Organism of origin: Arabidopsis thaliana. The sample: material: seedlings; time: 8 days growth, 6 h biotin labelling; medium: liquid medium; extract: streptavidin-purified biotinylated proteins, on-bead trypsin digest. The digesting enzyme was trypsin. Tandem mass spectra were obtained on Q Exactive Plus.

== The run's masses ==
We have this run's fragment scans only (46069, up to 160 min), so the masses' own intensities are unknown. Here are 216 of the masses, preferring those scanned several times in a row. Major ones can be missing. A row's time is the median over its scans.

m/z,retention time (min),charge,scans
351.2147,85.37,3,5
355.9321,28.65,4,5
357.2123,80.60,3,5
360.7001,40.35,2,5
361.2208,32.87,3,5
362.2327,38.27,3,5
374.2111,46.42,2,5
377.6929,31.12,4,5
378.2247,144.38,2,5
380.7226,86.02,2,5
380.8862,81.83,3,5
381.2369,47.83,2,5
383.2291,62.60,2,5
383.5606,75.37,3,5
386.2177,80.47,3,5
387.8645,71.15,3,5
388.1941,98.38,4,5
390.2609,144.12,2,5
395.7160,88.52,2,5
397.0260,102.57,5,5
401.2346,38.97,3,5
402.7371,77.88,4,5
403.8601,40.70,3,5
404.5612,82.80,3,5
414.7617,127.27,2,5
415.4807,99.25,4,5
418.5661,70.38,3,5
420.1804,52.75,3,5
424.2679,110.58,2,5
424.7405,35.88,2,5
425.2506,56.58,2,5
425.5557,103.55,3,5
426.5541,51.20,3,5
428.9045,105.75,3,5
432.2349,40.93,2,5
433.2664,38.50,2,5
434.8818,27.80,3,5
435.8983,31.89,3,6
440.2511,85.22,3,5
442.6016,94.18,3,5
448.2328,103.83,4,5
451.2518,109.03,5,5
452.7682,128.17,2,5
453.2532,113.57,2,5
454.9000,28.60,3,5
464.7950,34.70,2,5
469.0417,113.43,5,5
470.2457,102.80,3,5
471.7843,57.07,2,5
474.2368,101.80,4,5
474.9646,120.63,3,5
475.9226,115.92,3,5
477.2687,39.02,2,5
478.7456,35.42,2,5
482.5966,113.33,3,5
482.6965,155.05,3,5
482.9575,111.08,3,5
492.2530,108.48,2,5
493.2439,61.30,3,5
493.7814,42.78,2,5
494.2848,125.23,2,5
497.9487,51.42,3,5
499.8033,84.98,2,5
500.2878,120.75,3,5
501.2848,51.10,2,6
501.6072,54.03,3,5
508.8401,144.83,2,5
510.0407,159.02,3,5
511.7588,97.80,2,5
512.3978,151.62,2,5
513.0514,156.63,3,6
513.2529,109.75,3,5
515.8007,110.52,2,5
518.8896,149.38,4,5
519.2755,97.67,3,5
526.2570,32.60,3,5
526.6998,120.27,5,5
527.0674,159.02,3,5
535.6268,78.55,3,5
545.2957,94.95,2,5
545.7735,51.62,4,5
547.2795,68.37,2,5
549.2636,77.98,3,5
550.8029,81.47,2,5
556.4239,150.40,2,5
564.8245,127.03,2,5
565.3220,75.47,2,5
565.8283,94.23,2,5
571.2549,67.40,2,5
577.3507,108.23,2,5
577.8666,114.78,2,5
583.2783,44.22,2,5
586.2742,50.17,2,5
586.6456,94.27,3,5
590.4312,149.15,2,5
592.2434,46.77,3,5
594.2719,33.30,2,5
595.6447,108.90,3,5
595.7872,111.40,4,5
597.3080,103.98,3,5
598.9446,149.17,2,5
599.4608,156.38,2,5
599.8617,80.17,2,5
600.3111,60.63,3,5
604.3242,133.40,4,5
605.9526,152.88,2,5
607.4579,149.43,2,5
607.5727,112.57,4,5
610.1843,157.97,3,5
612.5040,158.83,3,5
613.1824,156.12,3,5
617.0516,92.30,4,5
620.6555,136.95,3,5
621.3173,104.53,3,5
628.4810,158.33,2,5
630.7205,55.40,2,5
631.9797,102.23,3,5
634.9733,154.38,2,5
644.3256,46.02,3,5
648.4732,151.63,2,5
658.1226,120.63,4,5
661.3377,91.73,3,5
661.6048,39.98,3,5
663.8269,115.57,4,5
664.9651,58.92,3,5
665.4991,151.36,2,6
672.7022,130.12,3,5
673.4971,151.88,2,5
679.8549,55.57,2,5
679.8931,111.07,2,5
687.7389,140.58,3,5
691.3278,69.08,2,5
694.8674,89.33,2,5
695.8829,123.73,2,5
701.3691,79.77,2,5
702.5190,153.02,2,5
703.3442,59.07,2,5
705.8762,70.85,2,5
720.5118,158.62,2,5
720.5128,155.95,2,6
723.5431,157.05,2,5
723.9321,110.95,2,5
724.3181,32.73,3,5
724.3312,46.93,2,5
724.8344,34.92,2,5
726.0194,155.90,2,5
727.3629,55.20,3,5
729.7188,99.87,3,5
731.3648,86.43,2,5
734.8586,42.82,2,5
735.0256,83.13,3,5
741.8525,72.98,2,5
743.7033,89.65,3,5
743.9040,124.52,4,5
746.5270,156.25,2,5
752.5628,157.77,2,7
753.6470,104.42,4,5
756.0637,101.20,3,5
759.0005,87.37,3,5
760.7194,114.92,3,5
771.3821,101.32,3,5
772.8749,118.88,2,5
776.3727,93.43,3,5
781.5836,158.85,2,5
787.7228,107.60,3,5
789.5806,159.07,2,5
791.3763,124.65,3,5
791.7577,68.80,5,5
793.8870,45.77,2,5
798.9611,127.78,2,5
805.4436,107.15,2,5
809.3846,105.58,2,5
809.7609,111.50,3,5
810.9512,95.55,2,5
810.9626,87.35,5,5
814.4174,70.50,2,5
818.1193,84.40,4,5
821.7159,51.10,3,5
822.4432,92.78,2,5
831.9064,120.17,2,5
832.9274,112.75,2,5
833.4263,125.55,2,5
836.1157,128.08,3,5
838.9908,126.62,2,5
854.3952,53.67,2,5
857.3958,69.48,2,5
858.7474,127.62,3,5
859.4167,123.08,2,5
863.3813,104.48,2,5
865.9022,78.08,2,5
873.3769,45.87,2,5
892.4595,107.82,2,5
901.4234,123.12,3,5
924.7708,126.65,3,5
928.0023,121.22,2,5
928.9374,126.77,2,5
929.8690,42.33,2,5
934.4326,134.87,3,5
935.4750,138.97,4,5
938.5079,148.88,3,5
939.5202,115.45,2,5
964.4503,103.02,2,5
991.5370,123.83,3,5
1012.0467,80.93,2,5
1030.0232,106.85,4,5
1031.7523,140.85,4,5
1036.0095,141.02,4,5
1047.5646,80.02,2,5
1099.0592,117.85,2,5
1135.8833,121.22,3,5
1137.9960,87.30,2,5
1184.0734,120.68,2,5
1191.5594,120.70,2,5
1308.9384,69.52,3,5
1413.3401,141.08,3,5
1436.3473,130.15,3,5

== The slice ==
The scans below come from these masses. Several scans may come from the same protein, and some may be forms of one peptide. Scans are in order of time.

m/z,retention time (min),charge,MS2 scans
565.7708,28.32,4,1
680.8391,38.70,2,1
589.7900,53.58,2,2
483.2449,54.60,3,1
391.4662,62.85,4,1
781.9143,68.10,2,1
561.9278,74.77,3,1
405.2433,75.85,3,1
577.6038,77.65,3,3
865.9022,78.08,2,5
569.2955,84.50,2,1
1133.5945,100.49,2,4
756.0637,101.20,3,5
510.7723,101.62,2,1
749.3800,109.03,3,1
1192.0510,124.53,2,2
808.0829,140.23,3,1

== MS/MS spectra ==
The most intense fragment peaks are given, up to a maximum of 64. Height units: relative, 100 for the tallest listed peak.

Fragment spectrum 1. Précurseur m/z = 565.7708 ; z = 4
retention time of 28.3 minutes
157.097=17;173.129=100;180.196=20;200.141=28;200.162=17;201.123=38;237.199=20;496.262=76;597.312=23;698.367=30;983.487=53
Candidate sequences:
  TVNKSETSNNNSPSTTTPHSR with an M+1 precursor 90%
Fragment assignments: 173.129 is a2 | 201.123 is b2 | 496.262 is y4 | 597.312 is y5 | 698.367 is y6 | 983.487 is y9

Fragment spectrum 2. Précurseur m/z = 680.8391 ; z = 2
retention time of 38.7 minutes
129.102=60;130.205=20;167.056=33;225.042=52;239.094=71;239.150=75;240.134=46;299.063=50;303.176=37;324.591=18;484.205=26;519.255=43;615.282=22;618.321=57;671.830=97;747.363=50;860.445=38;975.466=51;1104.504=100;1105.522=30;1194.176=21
Candidate sequences:
  QKEDLEVSEQR 99%
Fragment assignments: 239.150 is b2-H2O | 240.134 is b2-NH3 | 303.176 is y2 | 484.205 is b4-NH3 | 519.255 is y4 | 618.321 is y5 | 671.830 is prec-H2O^2+ | 747.363 is y6 | 860.445 is y7 | 975.466 is y8 | 1104.504 is y9

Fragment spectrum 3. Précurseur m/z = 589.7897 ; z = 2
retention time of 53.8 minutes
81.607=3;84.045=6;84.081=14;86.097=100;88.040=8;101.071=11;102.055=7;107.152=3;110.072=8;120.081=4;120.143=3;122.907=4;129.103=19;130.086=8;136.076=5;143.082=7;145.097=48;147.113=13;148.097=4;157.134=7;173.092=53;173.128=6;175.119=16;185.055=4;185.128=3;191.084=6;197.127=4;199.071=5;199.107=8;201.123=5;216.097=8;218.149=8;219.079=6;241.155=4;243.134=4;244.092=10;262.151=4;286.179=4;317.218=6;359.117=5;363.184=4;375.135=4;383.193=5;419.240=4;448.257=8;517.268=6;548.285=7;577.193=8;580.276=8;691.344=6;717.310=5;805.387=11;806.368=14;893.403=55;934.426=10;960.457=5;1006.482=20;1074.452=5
Candidate sequences:
  TAISDNEMVAK 99%
Fragment assignments: 84.045 is E-H2O immonium | 84.081 is K-NH3 immonium | 86.097 is L/I immonium | 88.040 is D immonium | 102.055 is E immonium | 129.103 is y1-H2O | 130.086 is y1-NH3 | 145.097 is a2 | 147.113 is y1 | 157.134 is internal AI-CO | 173.092 is b2 | 185.128 is internal AI | 201.123 is y2-NH3 | 216.097 is internal NE-CO | 218.149 is y2 | 244.092 is internal NE | 286.179 is b3 | 317.218 is y3 | 359.117 is internal DNE | 375.135 is internal NEM | 448.257 is y4 | 691.344 is y6 | 806.368 is y7 | 893.403 is y8 | 1006.482 is y9

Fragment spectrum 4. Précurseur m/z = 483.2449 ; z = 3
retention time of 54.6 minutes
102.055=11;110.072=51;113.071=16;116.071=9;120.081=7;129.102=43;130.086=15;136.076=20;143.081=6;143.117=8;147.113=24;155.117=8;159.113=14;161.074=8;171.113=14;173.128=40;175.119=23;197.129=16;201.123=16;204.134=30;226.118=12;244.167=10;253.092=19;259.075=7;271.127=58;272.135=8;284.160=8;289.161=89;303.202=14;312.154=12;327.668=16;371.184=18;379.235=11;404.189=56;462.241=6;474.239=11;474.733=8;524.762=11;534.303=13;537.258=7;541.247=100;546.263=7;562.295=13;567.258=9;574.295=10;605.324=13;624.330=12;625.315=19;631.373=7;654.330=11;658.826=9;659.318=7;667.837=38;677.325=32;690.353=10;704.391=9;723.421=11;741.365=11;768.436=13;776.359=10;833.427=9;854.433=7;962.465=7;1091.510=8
Candidate sequences:
  LGSVEEEVSKNEK 90%
Fragment assignments: 102.055 is E immonium | 129.102 is y1-H2O | 130.086 is y1-NH3 | 143.117 is a2 | 147.113 is y1 | 171.113 is b2 | 537.258 is y9-H2O^2+ | 546.263 is y9^2+ | 605.324 is y5 | 658.826 is y12-H2O^2+ | 659.318 is y12-NH3^2+ | 704.391 is y6 | 833.427 is y7 | 962.465 is y8 | 1091.510 is y9

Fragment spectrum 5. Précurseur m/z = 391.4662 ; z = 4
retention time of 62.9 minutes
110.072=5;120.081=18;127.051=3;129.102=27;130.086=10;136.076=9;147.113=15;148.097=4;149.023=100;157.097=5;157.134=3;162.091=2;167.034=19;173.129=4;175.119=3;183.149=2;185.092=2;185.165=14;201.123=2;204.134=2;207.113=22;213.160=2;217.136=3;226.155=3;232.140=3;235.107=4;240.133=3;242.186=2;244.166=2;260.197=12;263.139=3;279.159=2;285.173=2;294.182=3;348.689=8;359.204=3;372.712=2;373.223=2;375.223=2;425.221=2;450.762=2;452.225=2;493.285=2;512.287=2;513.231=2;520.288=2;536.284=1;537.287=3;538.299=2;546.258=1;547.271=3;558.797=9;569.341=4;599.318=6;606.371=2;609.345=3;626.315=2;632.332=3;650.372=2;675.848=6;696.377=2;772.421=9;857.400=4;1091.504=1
Candidate sequences:
  VISFSEKPKGDDLK 99%
Fragment assignments: 120.081 is F immonium | 129.102 is y1-H2O | 130.086 is y1-NH3 | 147.113 is y1 | 185.165 is a2 | 213.160 is b2 | 242.186 is y2-H2O | 260.197 is y2 | 375.223 is y3 | 450.762 is y8^2+ | 513.231 is internal PKGDD | 547.271 is y5 | 558.797 is y10^2+ | 626.315 is internal PKGDDL | 632.332 is y11^2+ | 675.848 is y12^2+ | 772.421 is y7

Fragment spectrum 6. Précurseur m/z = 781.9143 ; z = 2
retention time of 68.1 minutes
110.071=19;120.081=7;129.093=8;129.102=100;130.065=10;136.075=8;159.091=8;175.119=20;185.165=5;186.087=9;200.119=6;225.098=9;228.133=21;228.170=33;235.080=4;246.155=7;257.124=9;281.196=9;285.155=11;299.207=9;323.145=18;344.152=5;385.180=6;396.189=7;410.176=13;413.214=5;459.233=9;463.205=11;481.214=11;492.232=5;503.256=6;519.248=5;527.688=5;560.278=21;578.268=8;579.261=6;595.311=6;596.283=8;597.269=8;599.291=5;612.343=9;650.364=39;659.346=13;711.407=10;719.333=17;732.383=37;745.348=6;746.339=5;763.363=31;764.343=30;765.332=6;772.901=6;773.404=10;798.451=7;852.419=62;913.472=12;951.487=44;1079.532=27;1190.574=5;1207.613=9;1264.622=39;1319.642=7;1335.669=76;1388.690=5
Candidate sequences:
  VKAGQQVSDGSALFR 99%
Fragment assignments: 120.081 is F immonium | 175.119 is y1 | 186.087 is internal GQ | 228.133 is internal QV | 228.170 is b2 | 257.124 is internal QQ | 281.196 is b3-H2O | 299.207 is b3 | 385.180 is internal AGQQ | 413.214 is internal GQQV | 595.311 is b6-NH3 | 612.343 is b6 | 650.364 is y6 | 711.407 is b7 | 732.383 is y14^2+ | 772.901 is prec-H2O^2+ | 773.404 is prec-NH3^2+ | 798.451 is b8 | 852.419 is y8 | 913.472 is b9 | 951.487 is y9 | 1079.532 is y10 | 1190.574 is y11-NH3 | 1207.613 is y11 | 1264.622 is y12 | 1335.669 is y13

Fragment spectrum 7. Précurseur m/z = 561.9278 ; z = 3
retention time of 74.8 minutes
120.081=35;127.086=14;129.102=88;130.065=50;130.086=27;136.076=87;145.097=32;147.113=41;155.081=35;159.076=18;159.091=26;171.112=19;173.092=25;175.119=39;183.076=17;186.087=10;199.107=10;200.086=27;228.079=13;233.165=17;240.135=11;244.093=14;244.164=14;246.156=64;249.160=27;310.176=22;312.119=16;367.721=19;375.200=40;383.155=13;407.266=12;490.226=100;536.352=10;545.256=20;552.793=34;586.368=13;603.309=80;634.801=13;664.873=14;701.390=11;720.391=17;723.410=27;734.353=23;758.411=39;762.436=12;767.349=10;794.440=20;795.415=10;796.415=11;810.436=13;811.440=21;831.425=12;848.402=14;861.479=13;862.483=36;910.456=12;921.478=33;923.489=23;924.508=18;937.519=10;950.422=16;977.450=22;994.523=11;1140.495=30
Candidate sequences:
  ATNEKYENMLDEAR 99%
Fragment assignments: 136.076 is Y immonium | 145.097 is a2 | 155.081 is b2-H2O | 173.092 is b2 | 175.119 is y1 | 246.156 is y2 | 375.200 is y3 | 490.226 is y4 | 603.309 is y5 | 634.801 is y10^2+ | 734.353 is y6 | 848.402 is y7 | 950.422 is b8 | 1140.495 is y9

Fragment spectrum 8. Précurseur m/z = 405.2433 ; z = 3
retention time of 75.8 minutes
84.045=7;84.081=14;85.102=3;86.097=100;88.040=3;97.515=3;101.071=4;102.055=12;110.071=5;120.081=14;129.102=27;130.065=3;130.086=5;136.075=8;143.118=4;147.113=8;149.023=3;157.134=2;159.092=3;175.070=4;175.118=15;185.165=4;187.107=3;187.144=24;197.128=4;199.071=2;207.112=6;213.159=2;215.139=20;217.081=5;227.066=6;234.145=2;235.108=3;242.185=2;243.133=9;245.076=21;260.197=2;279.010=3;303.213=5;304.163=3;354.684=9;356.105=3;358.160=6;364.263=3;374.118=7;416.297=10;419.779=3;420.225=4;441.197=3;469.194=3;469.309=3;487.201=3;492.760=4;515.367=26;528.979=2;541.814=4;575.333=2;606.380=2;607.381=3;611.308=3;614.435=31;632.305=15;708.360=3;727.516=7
Candidate sequences:
  LEDEIVVLKR 99%
Fragment assignments: 84.045 is E-H2O immonium | 84.081 is K-NH3 immonium | 86.097 is L/I immonium | 88.040 is D immonium | 102.055 is E immonium | 175.118 is y1 | 185.165 is internal IV-CO | 213.159 is internal IV | 215.139 is a2 | 217.081 is internal ED-CO | 227.066 is internal ED-H2O | 242.185 is internal LK | 243.133 is b2 | 245.076 is internal ED | 303.213 is y2 | 356.105 is internal EDE-H2O | 358.160 is b3 | 364.263 is y6^2+ | 374.118 is internal EDE | 416.297 is y3 | 419.779 is y7-H2O^2+ | 469.194 is b4-H2O | 487.201 is b4 | 515.367 is y4 | 541.814 is y9-H2O^2+ | 614.435 is y5 | 727.516 is y6

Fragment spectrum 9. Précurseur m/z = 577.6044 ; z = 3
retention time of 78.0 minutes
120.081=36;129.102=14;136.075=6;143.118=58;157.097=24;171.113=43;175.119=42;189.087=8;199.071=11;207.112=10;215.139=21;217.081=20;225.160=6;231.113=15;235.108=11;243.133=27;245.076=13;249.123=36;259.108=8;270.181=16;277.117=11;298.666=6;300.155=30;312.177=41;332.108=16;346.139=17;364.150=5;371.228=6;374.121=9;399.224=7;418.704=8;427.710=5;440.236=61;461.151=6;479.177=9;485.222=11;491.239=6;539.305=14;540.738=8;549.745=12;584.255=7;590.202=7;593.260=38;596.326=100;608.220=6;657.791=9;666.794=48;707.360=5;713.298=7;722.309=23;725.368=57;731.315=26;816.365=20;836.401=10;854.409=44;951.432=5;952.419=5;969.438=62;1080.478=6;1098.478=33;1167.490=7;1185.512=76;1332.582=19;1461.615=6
Candidate sequences:
  VGIEFSEDEEGVQHR 99%
Fragment assignments: 120.081 is F immonium | 129.102 is a2 | 143.118 is internal GI-CO | 157.097 is b2 | 171.113 is internal GI | 175.119 is y1 | 189.087 is internal SE-CO | 199.071 is internal SE-H2O | 207.112 is internal FS-CO | 215.139 is internal IE-CO | 217.081 is internal SE | 235.108 is internal FS | 243.133 is internal IE | 245.076 is internal ED | 249.123 is internal EF-CO | 259.108 is internal EF-H2O | 270.181 is b3 | 277.117 is internal EF | 298.666 is y5^2+ | 300.155 is internal GIE | 312.177 is y2 | 332.108 is internal SED | 346.139 is internal EFS-H2O | 364.150 is internal EFS | 371.228 is a4 | 374.121 is internal EDE | 399.224 is b4 | 418.704 is y7-H2O^2+ | 427.710 is y7^2+ | 440.236 is y3 | 461.151 is internal SEDE | 479.177 is internal FSED | 485.222 is y8^2+ | 539.305 is y4 | 540.738 is y9-H2O^2+ | 549.745 is y9^2+ | 584.255 is y10-H2O^2+ | 593.260 is y10^2+ | 596.326 is y5 | 657.791 is y11-H2O^2+ | 666.794 is y11^2+ | 707.360 is y6-H2O | 722.309 is y12-H2O^2+ | 725.368 is y6 | 731.315 is y12^2+ | 816.365 is y14^2+ | 836.401 is y7-H2O | 854.409 is y7 | 951.432 is y8-H2O | 952.419 is y8-NH3 | 969.438 is y8 | 1080.478 is y9-H2O | 1098.478 is y9 | 1185.512 is y10 | 1332.582 is y11 | 1461.615 is y12

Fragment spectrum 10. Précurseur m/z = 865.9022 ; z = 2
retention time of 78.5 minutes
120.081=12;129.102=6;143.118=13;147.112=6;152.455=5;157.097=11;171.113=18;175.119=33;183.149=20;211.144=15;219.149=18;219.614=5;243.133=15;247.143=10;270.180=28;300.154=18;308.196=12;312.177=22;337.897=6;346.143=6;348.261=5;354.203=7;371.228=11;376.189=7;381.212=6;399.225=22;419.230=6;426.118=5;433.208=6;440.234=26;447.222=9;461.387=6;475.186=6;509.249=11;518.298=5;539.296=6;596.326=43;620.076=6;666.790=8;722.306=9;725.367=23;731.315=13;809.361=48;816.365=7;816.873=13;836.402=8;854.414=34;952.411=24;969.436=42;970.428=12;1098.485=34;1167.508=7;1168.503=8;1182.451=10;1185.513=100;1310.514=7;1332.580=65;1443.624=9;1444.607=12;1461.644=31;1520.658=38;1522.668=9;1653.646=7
The same neutral mass as scan 9, in a different charge state and at about the same time. Recurring here: that scan's y8, y9, y10, y11, y11^2+, y12, y12^2+ and y14^2+.
Candidate sequences:
  VGIEFSEDEEGVQHR 99%
Fragment assignments: 120.081 is F immonium | 129.102 is a2 | 143.118 is internal GI-CO | 157.097 is b2 | 171.113 is internal GI | 175.119 is y1 | 243.133 is internal IE | 270.180 is b3 | 300.154 is internal GIE | 312.177 is y2 | 371.228 is a4 | 381.212 is b4-H2O | 399.225 is b4 | 440.234 is y3 | 447.222 is internal GIEF | 539.296 is y4 | 596.326 is y5 | 666.790 is y11^2+ | 722.306 is y12-H2O^2+ | 725.367 is y6 | 731.315 is y12^2+ | 816.365 is y14^2+ | 816.873 is y14^2+ iso1 | 836.402 is y7-H2O | 854.414 is y7 | 952.411 is y8-NH3 | 969.436 is y8 | 1098.485 is y9 | 1167.508 is y10-H2O | 1168.503 is y10-NH3 | 1185.513 is y10 | 1332.580 is y11 | 1443.624 is y12-H2O | 1444.607 is y12-NH3 | 1461.644 is y12

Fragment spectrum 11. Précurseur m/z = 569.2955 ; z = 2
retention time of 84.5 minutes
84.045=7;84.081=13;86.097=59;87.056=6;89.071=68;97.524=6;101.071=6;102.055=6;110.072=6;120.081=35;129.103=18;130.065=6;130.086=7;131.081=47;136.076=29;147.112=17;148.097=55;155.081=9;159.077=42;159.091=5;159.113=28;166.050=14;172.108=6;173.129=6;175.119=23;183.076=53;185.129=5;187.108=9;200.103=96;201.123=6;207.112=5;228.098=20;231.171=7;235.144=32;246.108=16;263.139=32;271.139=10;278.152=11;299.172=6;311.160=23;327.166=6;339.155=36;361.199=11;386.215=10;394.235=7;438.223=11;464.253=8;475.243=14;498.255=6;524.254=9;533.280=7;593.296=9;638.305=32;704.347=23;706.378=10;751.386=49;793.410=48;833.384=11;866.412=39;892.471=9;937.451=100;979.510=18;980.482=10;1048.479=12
Candidate sequences:
  SASVSLESVMK 99%
Fragment assignments: 84.045 is E-H2O immonium | 84.081 is K-NH3 immonium | 86.097 is L/I immonium | 102.055 is E immonium | 129.103 is y1-H2O | 130.086 is y1-NH3 | 131.081 is a2 | 147.112 is y1 | 159.077 is b2 | 228.098 is b3-H2O | 246.108 is b3 | 278.152 is y2 | 327.166 is b4-H2O | 464.253 is y4 | 593.296 is y5 | 706.378 is y6 | 793.410 is y7 | 892.471 is y8 | 979.510 is y9
Probable second peptide in the scan: AQADLYNWR [z=2] - 175.119 is y1 | 200.103 is b2 | 271.139 is b3 | 361.199 is y2 | 475.243 is y3 | 638.305 is y4 | 751.386 is y5 | 866.412 is y6 | 937.451 is y7

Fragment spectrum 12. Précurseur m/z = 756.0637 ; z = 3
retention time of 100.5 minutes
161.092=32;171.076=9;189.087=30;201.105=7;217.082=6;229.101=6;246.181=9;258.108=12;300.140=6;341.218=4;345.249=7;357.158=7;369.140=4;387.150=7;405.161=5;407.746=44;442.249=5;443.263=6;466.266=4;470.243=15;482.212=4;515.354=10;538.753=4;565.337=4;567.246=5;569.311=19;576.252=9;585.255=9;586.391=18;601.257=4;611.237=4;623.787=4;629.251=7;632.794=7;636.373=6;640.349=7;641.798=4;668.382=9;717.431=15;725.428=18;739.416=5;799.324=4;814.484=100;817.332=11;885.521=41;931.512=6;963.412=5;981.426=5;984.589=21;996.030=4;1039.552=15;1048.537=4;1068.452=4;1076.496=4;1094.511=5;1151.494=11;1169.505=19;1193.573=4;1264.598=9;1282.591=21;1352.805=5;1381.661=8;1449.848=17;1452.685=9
Candidate sequences:
  TSSETSSHPPGTIVAPMAGLVVK 99%
Fragment assignments: 161.092 is a2 | 171.076 is b2-H2O | 189.087 is b2 | 201.105 is internal PM-CO | 217.082 is internal SE | 229.101 is internal PM | 246.181 is y2 | 258.108 is b3-H2O | 300.140 is internal APM | 341.218 is internal AGLV | 345.249 is y3 | 357.158 is internal PMAG | 387.150 is b4-H2O | 405.161 is b4 | 407.746 is y8^2+ | 443.263 is y9^2+ | 466.266 is internal PPGTI | 470.243 is internal PMAGL | 515.354 is y5 | 565.337 is internal PPGTIV | 569.311 is internal PMAGLV | 576.252 is b12-H2O^2+ | 585.255 is b12^2+ | 586.391 is y6 | 632.794 is b13-H2O^2+ | 641.798 is b13^2+ | 668.382 is y14-NH3^2+ | 717.431 is y7 | 725.428 is y15^2+ | 799.324 is b8-H2O | 814.484 is y8 | 817.332 is b8 | 885.521 is y9 | 931.512 is y19^2+ | 984.589 is y10 | 996.030 is y20^2+ | 1039.552 is y21^2+ | 1068.452 is b11 | 1151.494 is b12-H2O | 1169.505 is b12 | 1282.591 is b13 | 1352.805 is y14 | 1381.661 is b14 | 1449.848 is y15 | 1452.685 is b15

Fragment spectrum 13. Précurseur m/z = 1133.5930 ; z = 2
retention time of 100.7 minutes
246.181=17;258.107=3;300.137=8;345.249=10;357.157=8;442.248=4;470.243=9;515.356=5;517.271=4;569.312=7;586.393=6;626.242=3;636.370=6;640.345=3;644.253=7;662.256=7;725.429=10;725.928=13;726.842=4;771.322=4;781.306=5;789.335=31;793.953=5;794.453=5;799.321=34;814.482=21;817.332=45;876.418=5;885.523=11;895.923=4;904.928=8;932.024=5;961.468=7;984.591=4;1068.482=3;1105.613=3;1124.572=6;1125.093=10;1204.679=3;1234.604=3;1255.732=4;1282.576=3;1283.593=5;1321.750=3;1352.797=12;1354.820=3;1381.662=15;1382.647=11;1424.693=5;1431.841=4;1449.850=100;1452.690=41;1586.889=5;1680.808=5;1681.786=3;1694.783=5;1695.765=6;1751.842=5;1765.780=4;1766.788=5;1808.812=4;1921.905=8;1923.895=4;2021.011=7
The same neutral mass as scan 12, at another charge and at about the same time. Recurring here: that scan's y5, y6, y8, y9, y10, y14, y15 and y15^2+.
Candidate sequences:
  TSSETSSHPPGTIVAPMAGLVVK 99%
Fragment assignments: 246.181 is y2 | 258.107 is b3-H2O | 300.137 is internal APM | 345.249 is y3 | 357.157 is internal PMAG | 470.243 is internal PMAGL | 515.356 is y5 | 569.312 is internal PMAGLV | 586.393 is y6 | 662.256 is b7-H2O | 725.429 is y15^2+ | 725.928 is y15^2+ iso1 | 726.842 is b15^2+ | 789.335 is a8 | 793.953 is y16^2+ | 794.453 is y16^2+ iso1 | 799.321 is b8-H2O | 814.482 is y8 | 817.332 is b8 | 876.418 is b18^2+ | 885.523 is y9 | 895.923 is b19-H2O^2+ | 904.928 is b19^2+ | 961.468 is b20^2+ | 984.591 is y10 | 1124.572 is prec-H2O^2+ | 1125.093 is prec-NH3^2+ | 1255.732 is y13 | 1282.576 is b13 | 1352.797 is y14 | 1381.662 is b14 | 1424.693 is a15 | 1431.841 is y15-H2O | 1449.850 is y15 | 1452.690 is b15 | 1586.889 is y16 | 1680.808 is b17 | 1751.842 is b18 | 1921.905 is b20 | 2021.011 is b21

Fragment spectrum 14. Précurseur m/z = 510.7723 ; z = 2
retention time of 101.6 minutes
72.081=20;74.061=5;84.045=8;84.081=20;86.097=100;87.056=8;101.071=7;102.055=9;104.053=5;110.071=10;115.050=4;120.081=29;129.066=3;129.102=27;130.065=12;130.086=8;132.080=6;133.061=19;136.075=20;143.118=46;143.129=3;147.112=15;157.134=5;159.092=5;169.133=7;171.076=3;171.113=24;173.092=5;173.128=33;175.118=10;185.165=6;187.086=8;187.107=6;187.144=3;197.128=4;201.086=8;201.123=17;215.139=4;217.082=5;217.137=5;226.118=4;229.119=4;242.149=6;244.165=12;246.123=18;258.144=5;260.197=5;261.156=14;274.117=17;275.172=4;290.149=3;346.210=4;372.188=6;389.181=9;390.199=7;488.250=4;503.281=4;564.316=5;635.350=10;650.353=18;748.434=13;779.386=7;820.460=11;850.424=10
Candidate sequences:
  GLAEFLENK 99%
Fragment assignments: 84.045 is E-H2O immonium | 84.081 is K-NH3 immonium | 86.097 is L/I immonium | 87.056 is N immonium | 102.055 is E immonium | 120.081 is F immonium | 129.102 is y1-H2O | 130.086 is y1-NH3 | 143.118 is a2 | 147.112 is y1 | 171.113 is b2 | 242.149 is b3 | 261.156 is y2 | 372.188 is y3-H2O | 390.199 is y3 | 503.281 is y4 | 650.353 is y5 | 779.386 is y6 | 850.424 is y7
Probable second peptide in the scan: SWLAFAAQK [z=2] - 274.117 is b2 | 275.172 is y2 | 346.210 is y3 | 564.316 is y5 | 635.350 is y6 | 748.434 is y7

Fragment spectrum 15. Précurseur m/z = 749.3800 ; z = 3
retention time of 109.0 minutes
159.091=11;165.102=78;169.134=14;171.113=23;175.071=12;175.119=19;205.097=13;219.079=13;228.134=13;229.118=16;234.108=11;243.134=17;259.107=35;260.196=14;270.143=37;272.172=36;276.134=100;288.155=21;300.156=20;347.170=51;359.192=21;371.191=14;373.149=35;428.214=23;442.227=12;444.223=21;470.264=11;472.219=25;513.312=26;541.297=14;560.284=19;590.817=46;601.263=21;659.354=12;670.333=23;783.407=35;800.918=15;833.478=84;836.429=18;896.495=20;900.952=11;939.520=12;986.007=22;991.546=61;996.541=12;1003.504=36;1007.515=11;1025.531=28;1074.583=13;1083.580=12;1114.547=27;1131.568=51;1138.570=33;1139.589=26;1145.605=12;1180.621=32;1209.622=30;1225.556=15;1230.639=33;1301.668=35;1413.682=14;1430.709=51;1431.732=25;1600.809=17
Candidate sequences:
  FQAVEAGIEAVQNNEEELKK 98%
Fragment assignments: 259.107 is b2-NH3 | 276.134 is b2 | 300.156 is internal AVE | 347.170 is b3 | 371.191 is internal AVEA | 428.214 is internal QAVE | 800.918 is y14^2+ | 836.429 is y15^2+ | 900.952 is y16^2+ | 986.007 is y18^2+ | 1003.504 is y8 | 1114.547 is y9-NH3 | 1131.568 is y9 | 1230.639 is y10 | 1301.668 is y11 | 1413.682 is y12-NH3 | 1430.709 is y12 | 1600.809 is y14

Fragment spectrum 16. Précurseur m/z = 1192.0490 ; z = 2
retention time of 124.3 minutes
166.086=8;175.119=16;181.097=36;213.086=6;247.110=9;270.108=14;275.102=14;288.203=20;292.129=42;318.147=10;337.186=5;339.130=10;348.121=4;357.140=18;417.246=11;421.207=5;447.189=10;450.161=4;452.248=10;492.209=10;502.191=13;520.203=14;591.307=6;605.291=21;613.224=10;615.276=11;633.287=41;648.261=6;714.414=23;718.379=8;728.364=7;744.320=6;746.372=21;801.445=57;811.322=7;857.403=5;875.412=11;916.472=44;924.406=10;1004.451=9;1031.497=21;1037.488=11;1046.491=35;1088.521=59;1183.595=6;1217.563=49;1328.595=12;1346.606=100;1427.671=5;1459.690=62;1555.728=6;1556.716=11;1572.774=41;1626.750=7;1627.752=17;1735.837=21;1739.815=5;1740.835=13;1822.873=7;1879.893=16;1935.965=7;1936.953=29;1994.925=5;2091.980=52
Candidate sequences:
  YQPDGSYLIEEGN(+0.98)DSPSLELR 99%
Fragment assignments: 175.119 is y1 | 213.086 is internal PD | 270.108 is internal PDG | 275.102 is b2-NH3 | 288.203 is y2 | 292.129 is b2 | 357.140 is internal PDGS | 417.246 is y3 | 421.207 is internal GSYL | 520.203 is internal PDGSY | 633.287 is internal PDGSYL | 648.261 is b6 | 714.414 is y6 | 801.445 is y7 | 811.322 is b7 | 916.472 is y8 | 924.406 is b8 | 1031.497 is y9 | 1037.488 is b9 | 1046.491 is y19^2+ | 1088.521 is y10 | 1217.563 is y11 | 1328.595 is y12-H2O | 1346.606 is y12 | 1459.690 is y13 | 1572.774 is y14 | 1735.837 is y15 | 1822.873 is y16 | 1879.893 is y17 | 1994.925 is y18 | 2091.980 is y19

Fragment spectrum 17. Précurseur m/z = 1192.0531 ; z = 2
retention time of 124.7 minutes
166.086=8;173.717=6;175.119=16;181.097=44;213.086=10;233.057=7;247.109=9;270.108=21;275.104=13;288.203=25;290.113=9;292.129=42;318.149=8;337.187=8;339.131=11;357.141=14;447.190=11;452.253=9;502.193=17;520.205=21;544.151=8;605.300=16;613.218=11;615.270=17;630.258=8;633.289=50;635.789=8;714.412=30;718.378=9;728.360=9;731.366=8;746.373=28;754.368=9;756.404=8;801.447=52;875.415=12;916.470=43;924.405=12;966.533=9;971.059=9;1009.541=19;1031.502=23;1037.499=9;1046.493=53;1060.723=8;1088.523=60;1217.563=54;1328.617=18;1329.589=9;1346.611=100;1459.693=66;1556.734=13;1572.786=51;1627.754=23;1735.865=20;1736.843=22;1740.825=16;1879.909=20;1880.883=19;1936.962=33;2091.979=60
Same precursor as scan 16 and at about the same time. Recurring here: that scan's y11, y12, y13, y14, y15, y17, y19 and y19^2+.
Candidate sequences:
  YQPDGSYLIEEGN(+0.98)DSPSLELR 99%
Fragment assignments: 175.119 is y1 | 213.086 is internal PD | 270.108 is internal PDG | 275.104 is b2-NH3 | 288.203 is y2 | 292.129 is b2 | 357.141 is internal PDGS | 520.205 is internal PDGSY | 630.258 is b6-H2O | 633.289 is internal PDGSYL | 714.412 is y6 | 801.447 is y7 | 916.470 is y8 | 924.405 is b8 | 1031.502 is y9 | 1037.499 is b9 | 1046.493 is y19^2+ | 1088.523 is y10 | 1217.563 is y11 | 1328.617 is y12-H2O | 1329.589 is y12-NH3 | 1346.611 is y12 | 1459.693 is y13 | 1572.786 is y14 | 1735.865 is y15 | 1879.909 is y17 | 2091.979 is y19

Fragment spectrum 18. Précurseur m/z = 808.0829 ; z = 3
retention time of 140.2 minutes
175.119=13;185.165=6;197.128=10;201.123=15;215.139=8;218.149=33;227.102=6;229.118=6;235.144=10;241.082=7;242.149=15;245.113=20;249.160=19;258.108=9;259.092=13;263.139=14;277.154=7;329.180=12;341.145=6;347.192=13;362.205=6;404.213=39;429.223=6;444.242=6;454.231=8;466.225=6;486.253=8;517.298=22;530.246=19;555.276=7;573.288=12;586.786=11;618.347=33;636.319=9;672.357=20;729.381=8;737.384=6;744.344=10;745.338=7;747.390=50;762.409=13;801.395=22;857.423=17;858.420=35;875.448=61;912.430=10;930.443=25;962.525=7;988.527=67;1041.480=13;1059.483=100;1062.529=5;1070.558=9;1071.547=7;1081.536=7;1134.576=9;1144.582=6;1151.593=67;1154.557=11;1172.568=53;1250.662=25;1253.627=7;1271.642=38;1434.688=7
Candidate sequences:
  DSLKEVEEEIVYLQETLGEAK 99%
Fragment assignments: 197.128 is internal TL-H2O | 201.123 is y2-NH3 | 215.139 is internal TL | 218.149 is y2 | 229.118 is internal EV | 235.144 is internal VY-CO | 241.082 is internal EE-H2O | 242.149 is internal LQ | 249.160 is internal YL-CO | 258.108 is internal QE | 259.092 is internal EE | 263.139 is internal VY | 277.154 is internal YL | 329.180 is y3-H2O | 347.192 is y3 | 404.213 is y4 | 429.223 is y8-H2O^2+ | 444.242 is b4 | 486.253 is y9-NH3^2+ | 517.298 is y5 | 530.246 is b9^2+ | 555.276 is b5-H2O | 573.288 is b5 | 586.786 is b10^2+ | 618.347 is y6 | 636.319 is b11^2+ | 672.357 is b6 | 729.381 is y7-H2O | 747.390 is y7 | 801.395 is b7 | 858.420 is y8-NH3 | 875.448 is y8 | 912.430 is b8-H2O | 930.443 is b8 | 988.527 is y9 | 1041.480 is b9-H2O | 1059.483 is b9 | 1134.576 is y10-NH3 | 1151.593 is y10 | 1154.557 is b10-H2O | 1172.568 is b10 | 1250.662 is y11 | 1253.627 is b11-H2O | 1271.642 is b11 | 1434.688 is b12

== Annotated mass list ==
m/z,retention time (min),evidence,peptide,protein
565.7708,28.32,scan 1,TVNKSETSNNNSPSTTTPHSR with an M+1 precursor,At5g16730
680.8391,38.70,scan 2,QKEDLEVSEQR,At5g16730
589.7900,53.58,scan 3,TAISDNEMVAK,At5g16730
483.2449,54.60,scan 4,LGSVEEEVSKNEK,At5g16730
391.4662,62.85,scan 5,VISFSEKPKGDDLK,ADG2
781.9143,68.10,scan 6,VKAGQQVSDGSALFR,MCCA
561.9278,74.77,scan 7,ATNEKYENMLDEAR,At5g16730
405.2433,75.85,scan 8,LEDEIVVLKR,At5g16730
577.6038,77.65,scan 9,VGIEFSEDEEGVQHR,MCCA
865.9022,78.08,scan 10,VGIEFSEDEEGVQHR,MCCA
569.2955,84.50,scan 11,SASVSLESVMK,At5g16730
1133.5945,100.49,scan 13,TSSETSSHPPGTIVAPMAGLVVK,MCCA
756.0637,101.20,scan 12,TSSETSSHPPGTIVAPMAGLVVK,MCCA
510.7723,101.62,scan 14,GLAEFLENK,At1g43910
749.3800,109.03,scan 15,FQAVEAGIEAVQNNEEELKK,At5g16730
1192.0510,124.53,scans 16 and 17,YQPDGSYLIEEGN(+0.98)DSPSLELR,MCCA
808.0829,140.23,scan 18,DSLKEVEEEIVYLQETLGEAK,At5g16730

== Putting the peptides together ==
- Scans 1, 2, 3, 4, 7, 8, 11, 15 and 18: 9 peptides of WEB family protein At5g16730, chloroplastic (At5g16730, Q9LFE4). These scans cover residues 33-53, 161-180, 259-279, 342-352, 385-408, 508-521 and 596-616 of its 853 residues.
- Scans 6, 9, 10, 12, 13, 16 and 17: 4 peptides of Methylcrotonoyl-CoA carboxylase subunit alpha, mitochondrial (MCCA, Q42523). These scans cover residues 572-592, 640-677 and 717-731 of its 734 residues.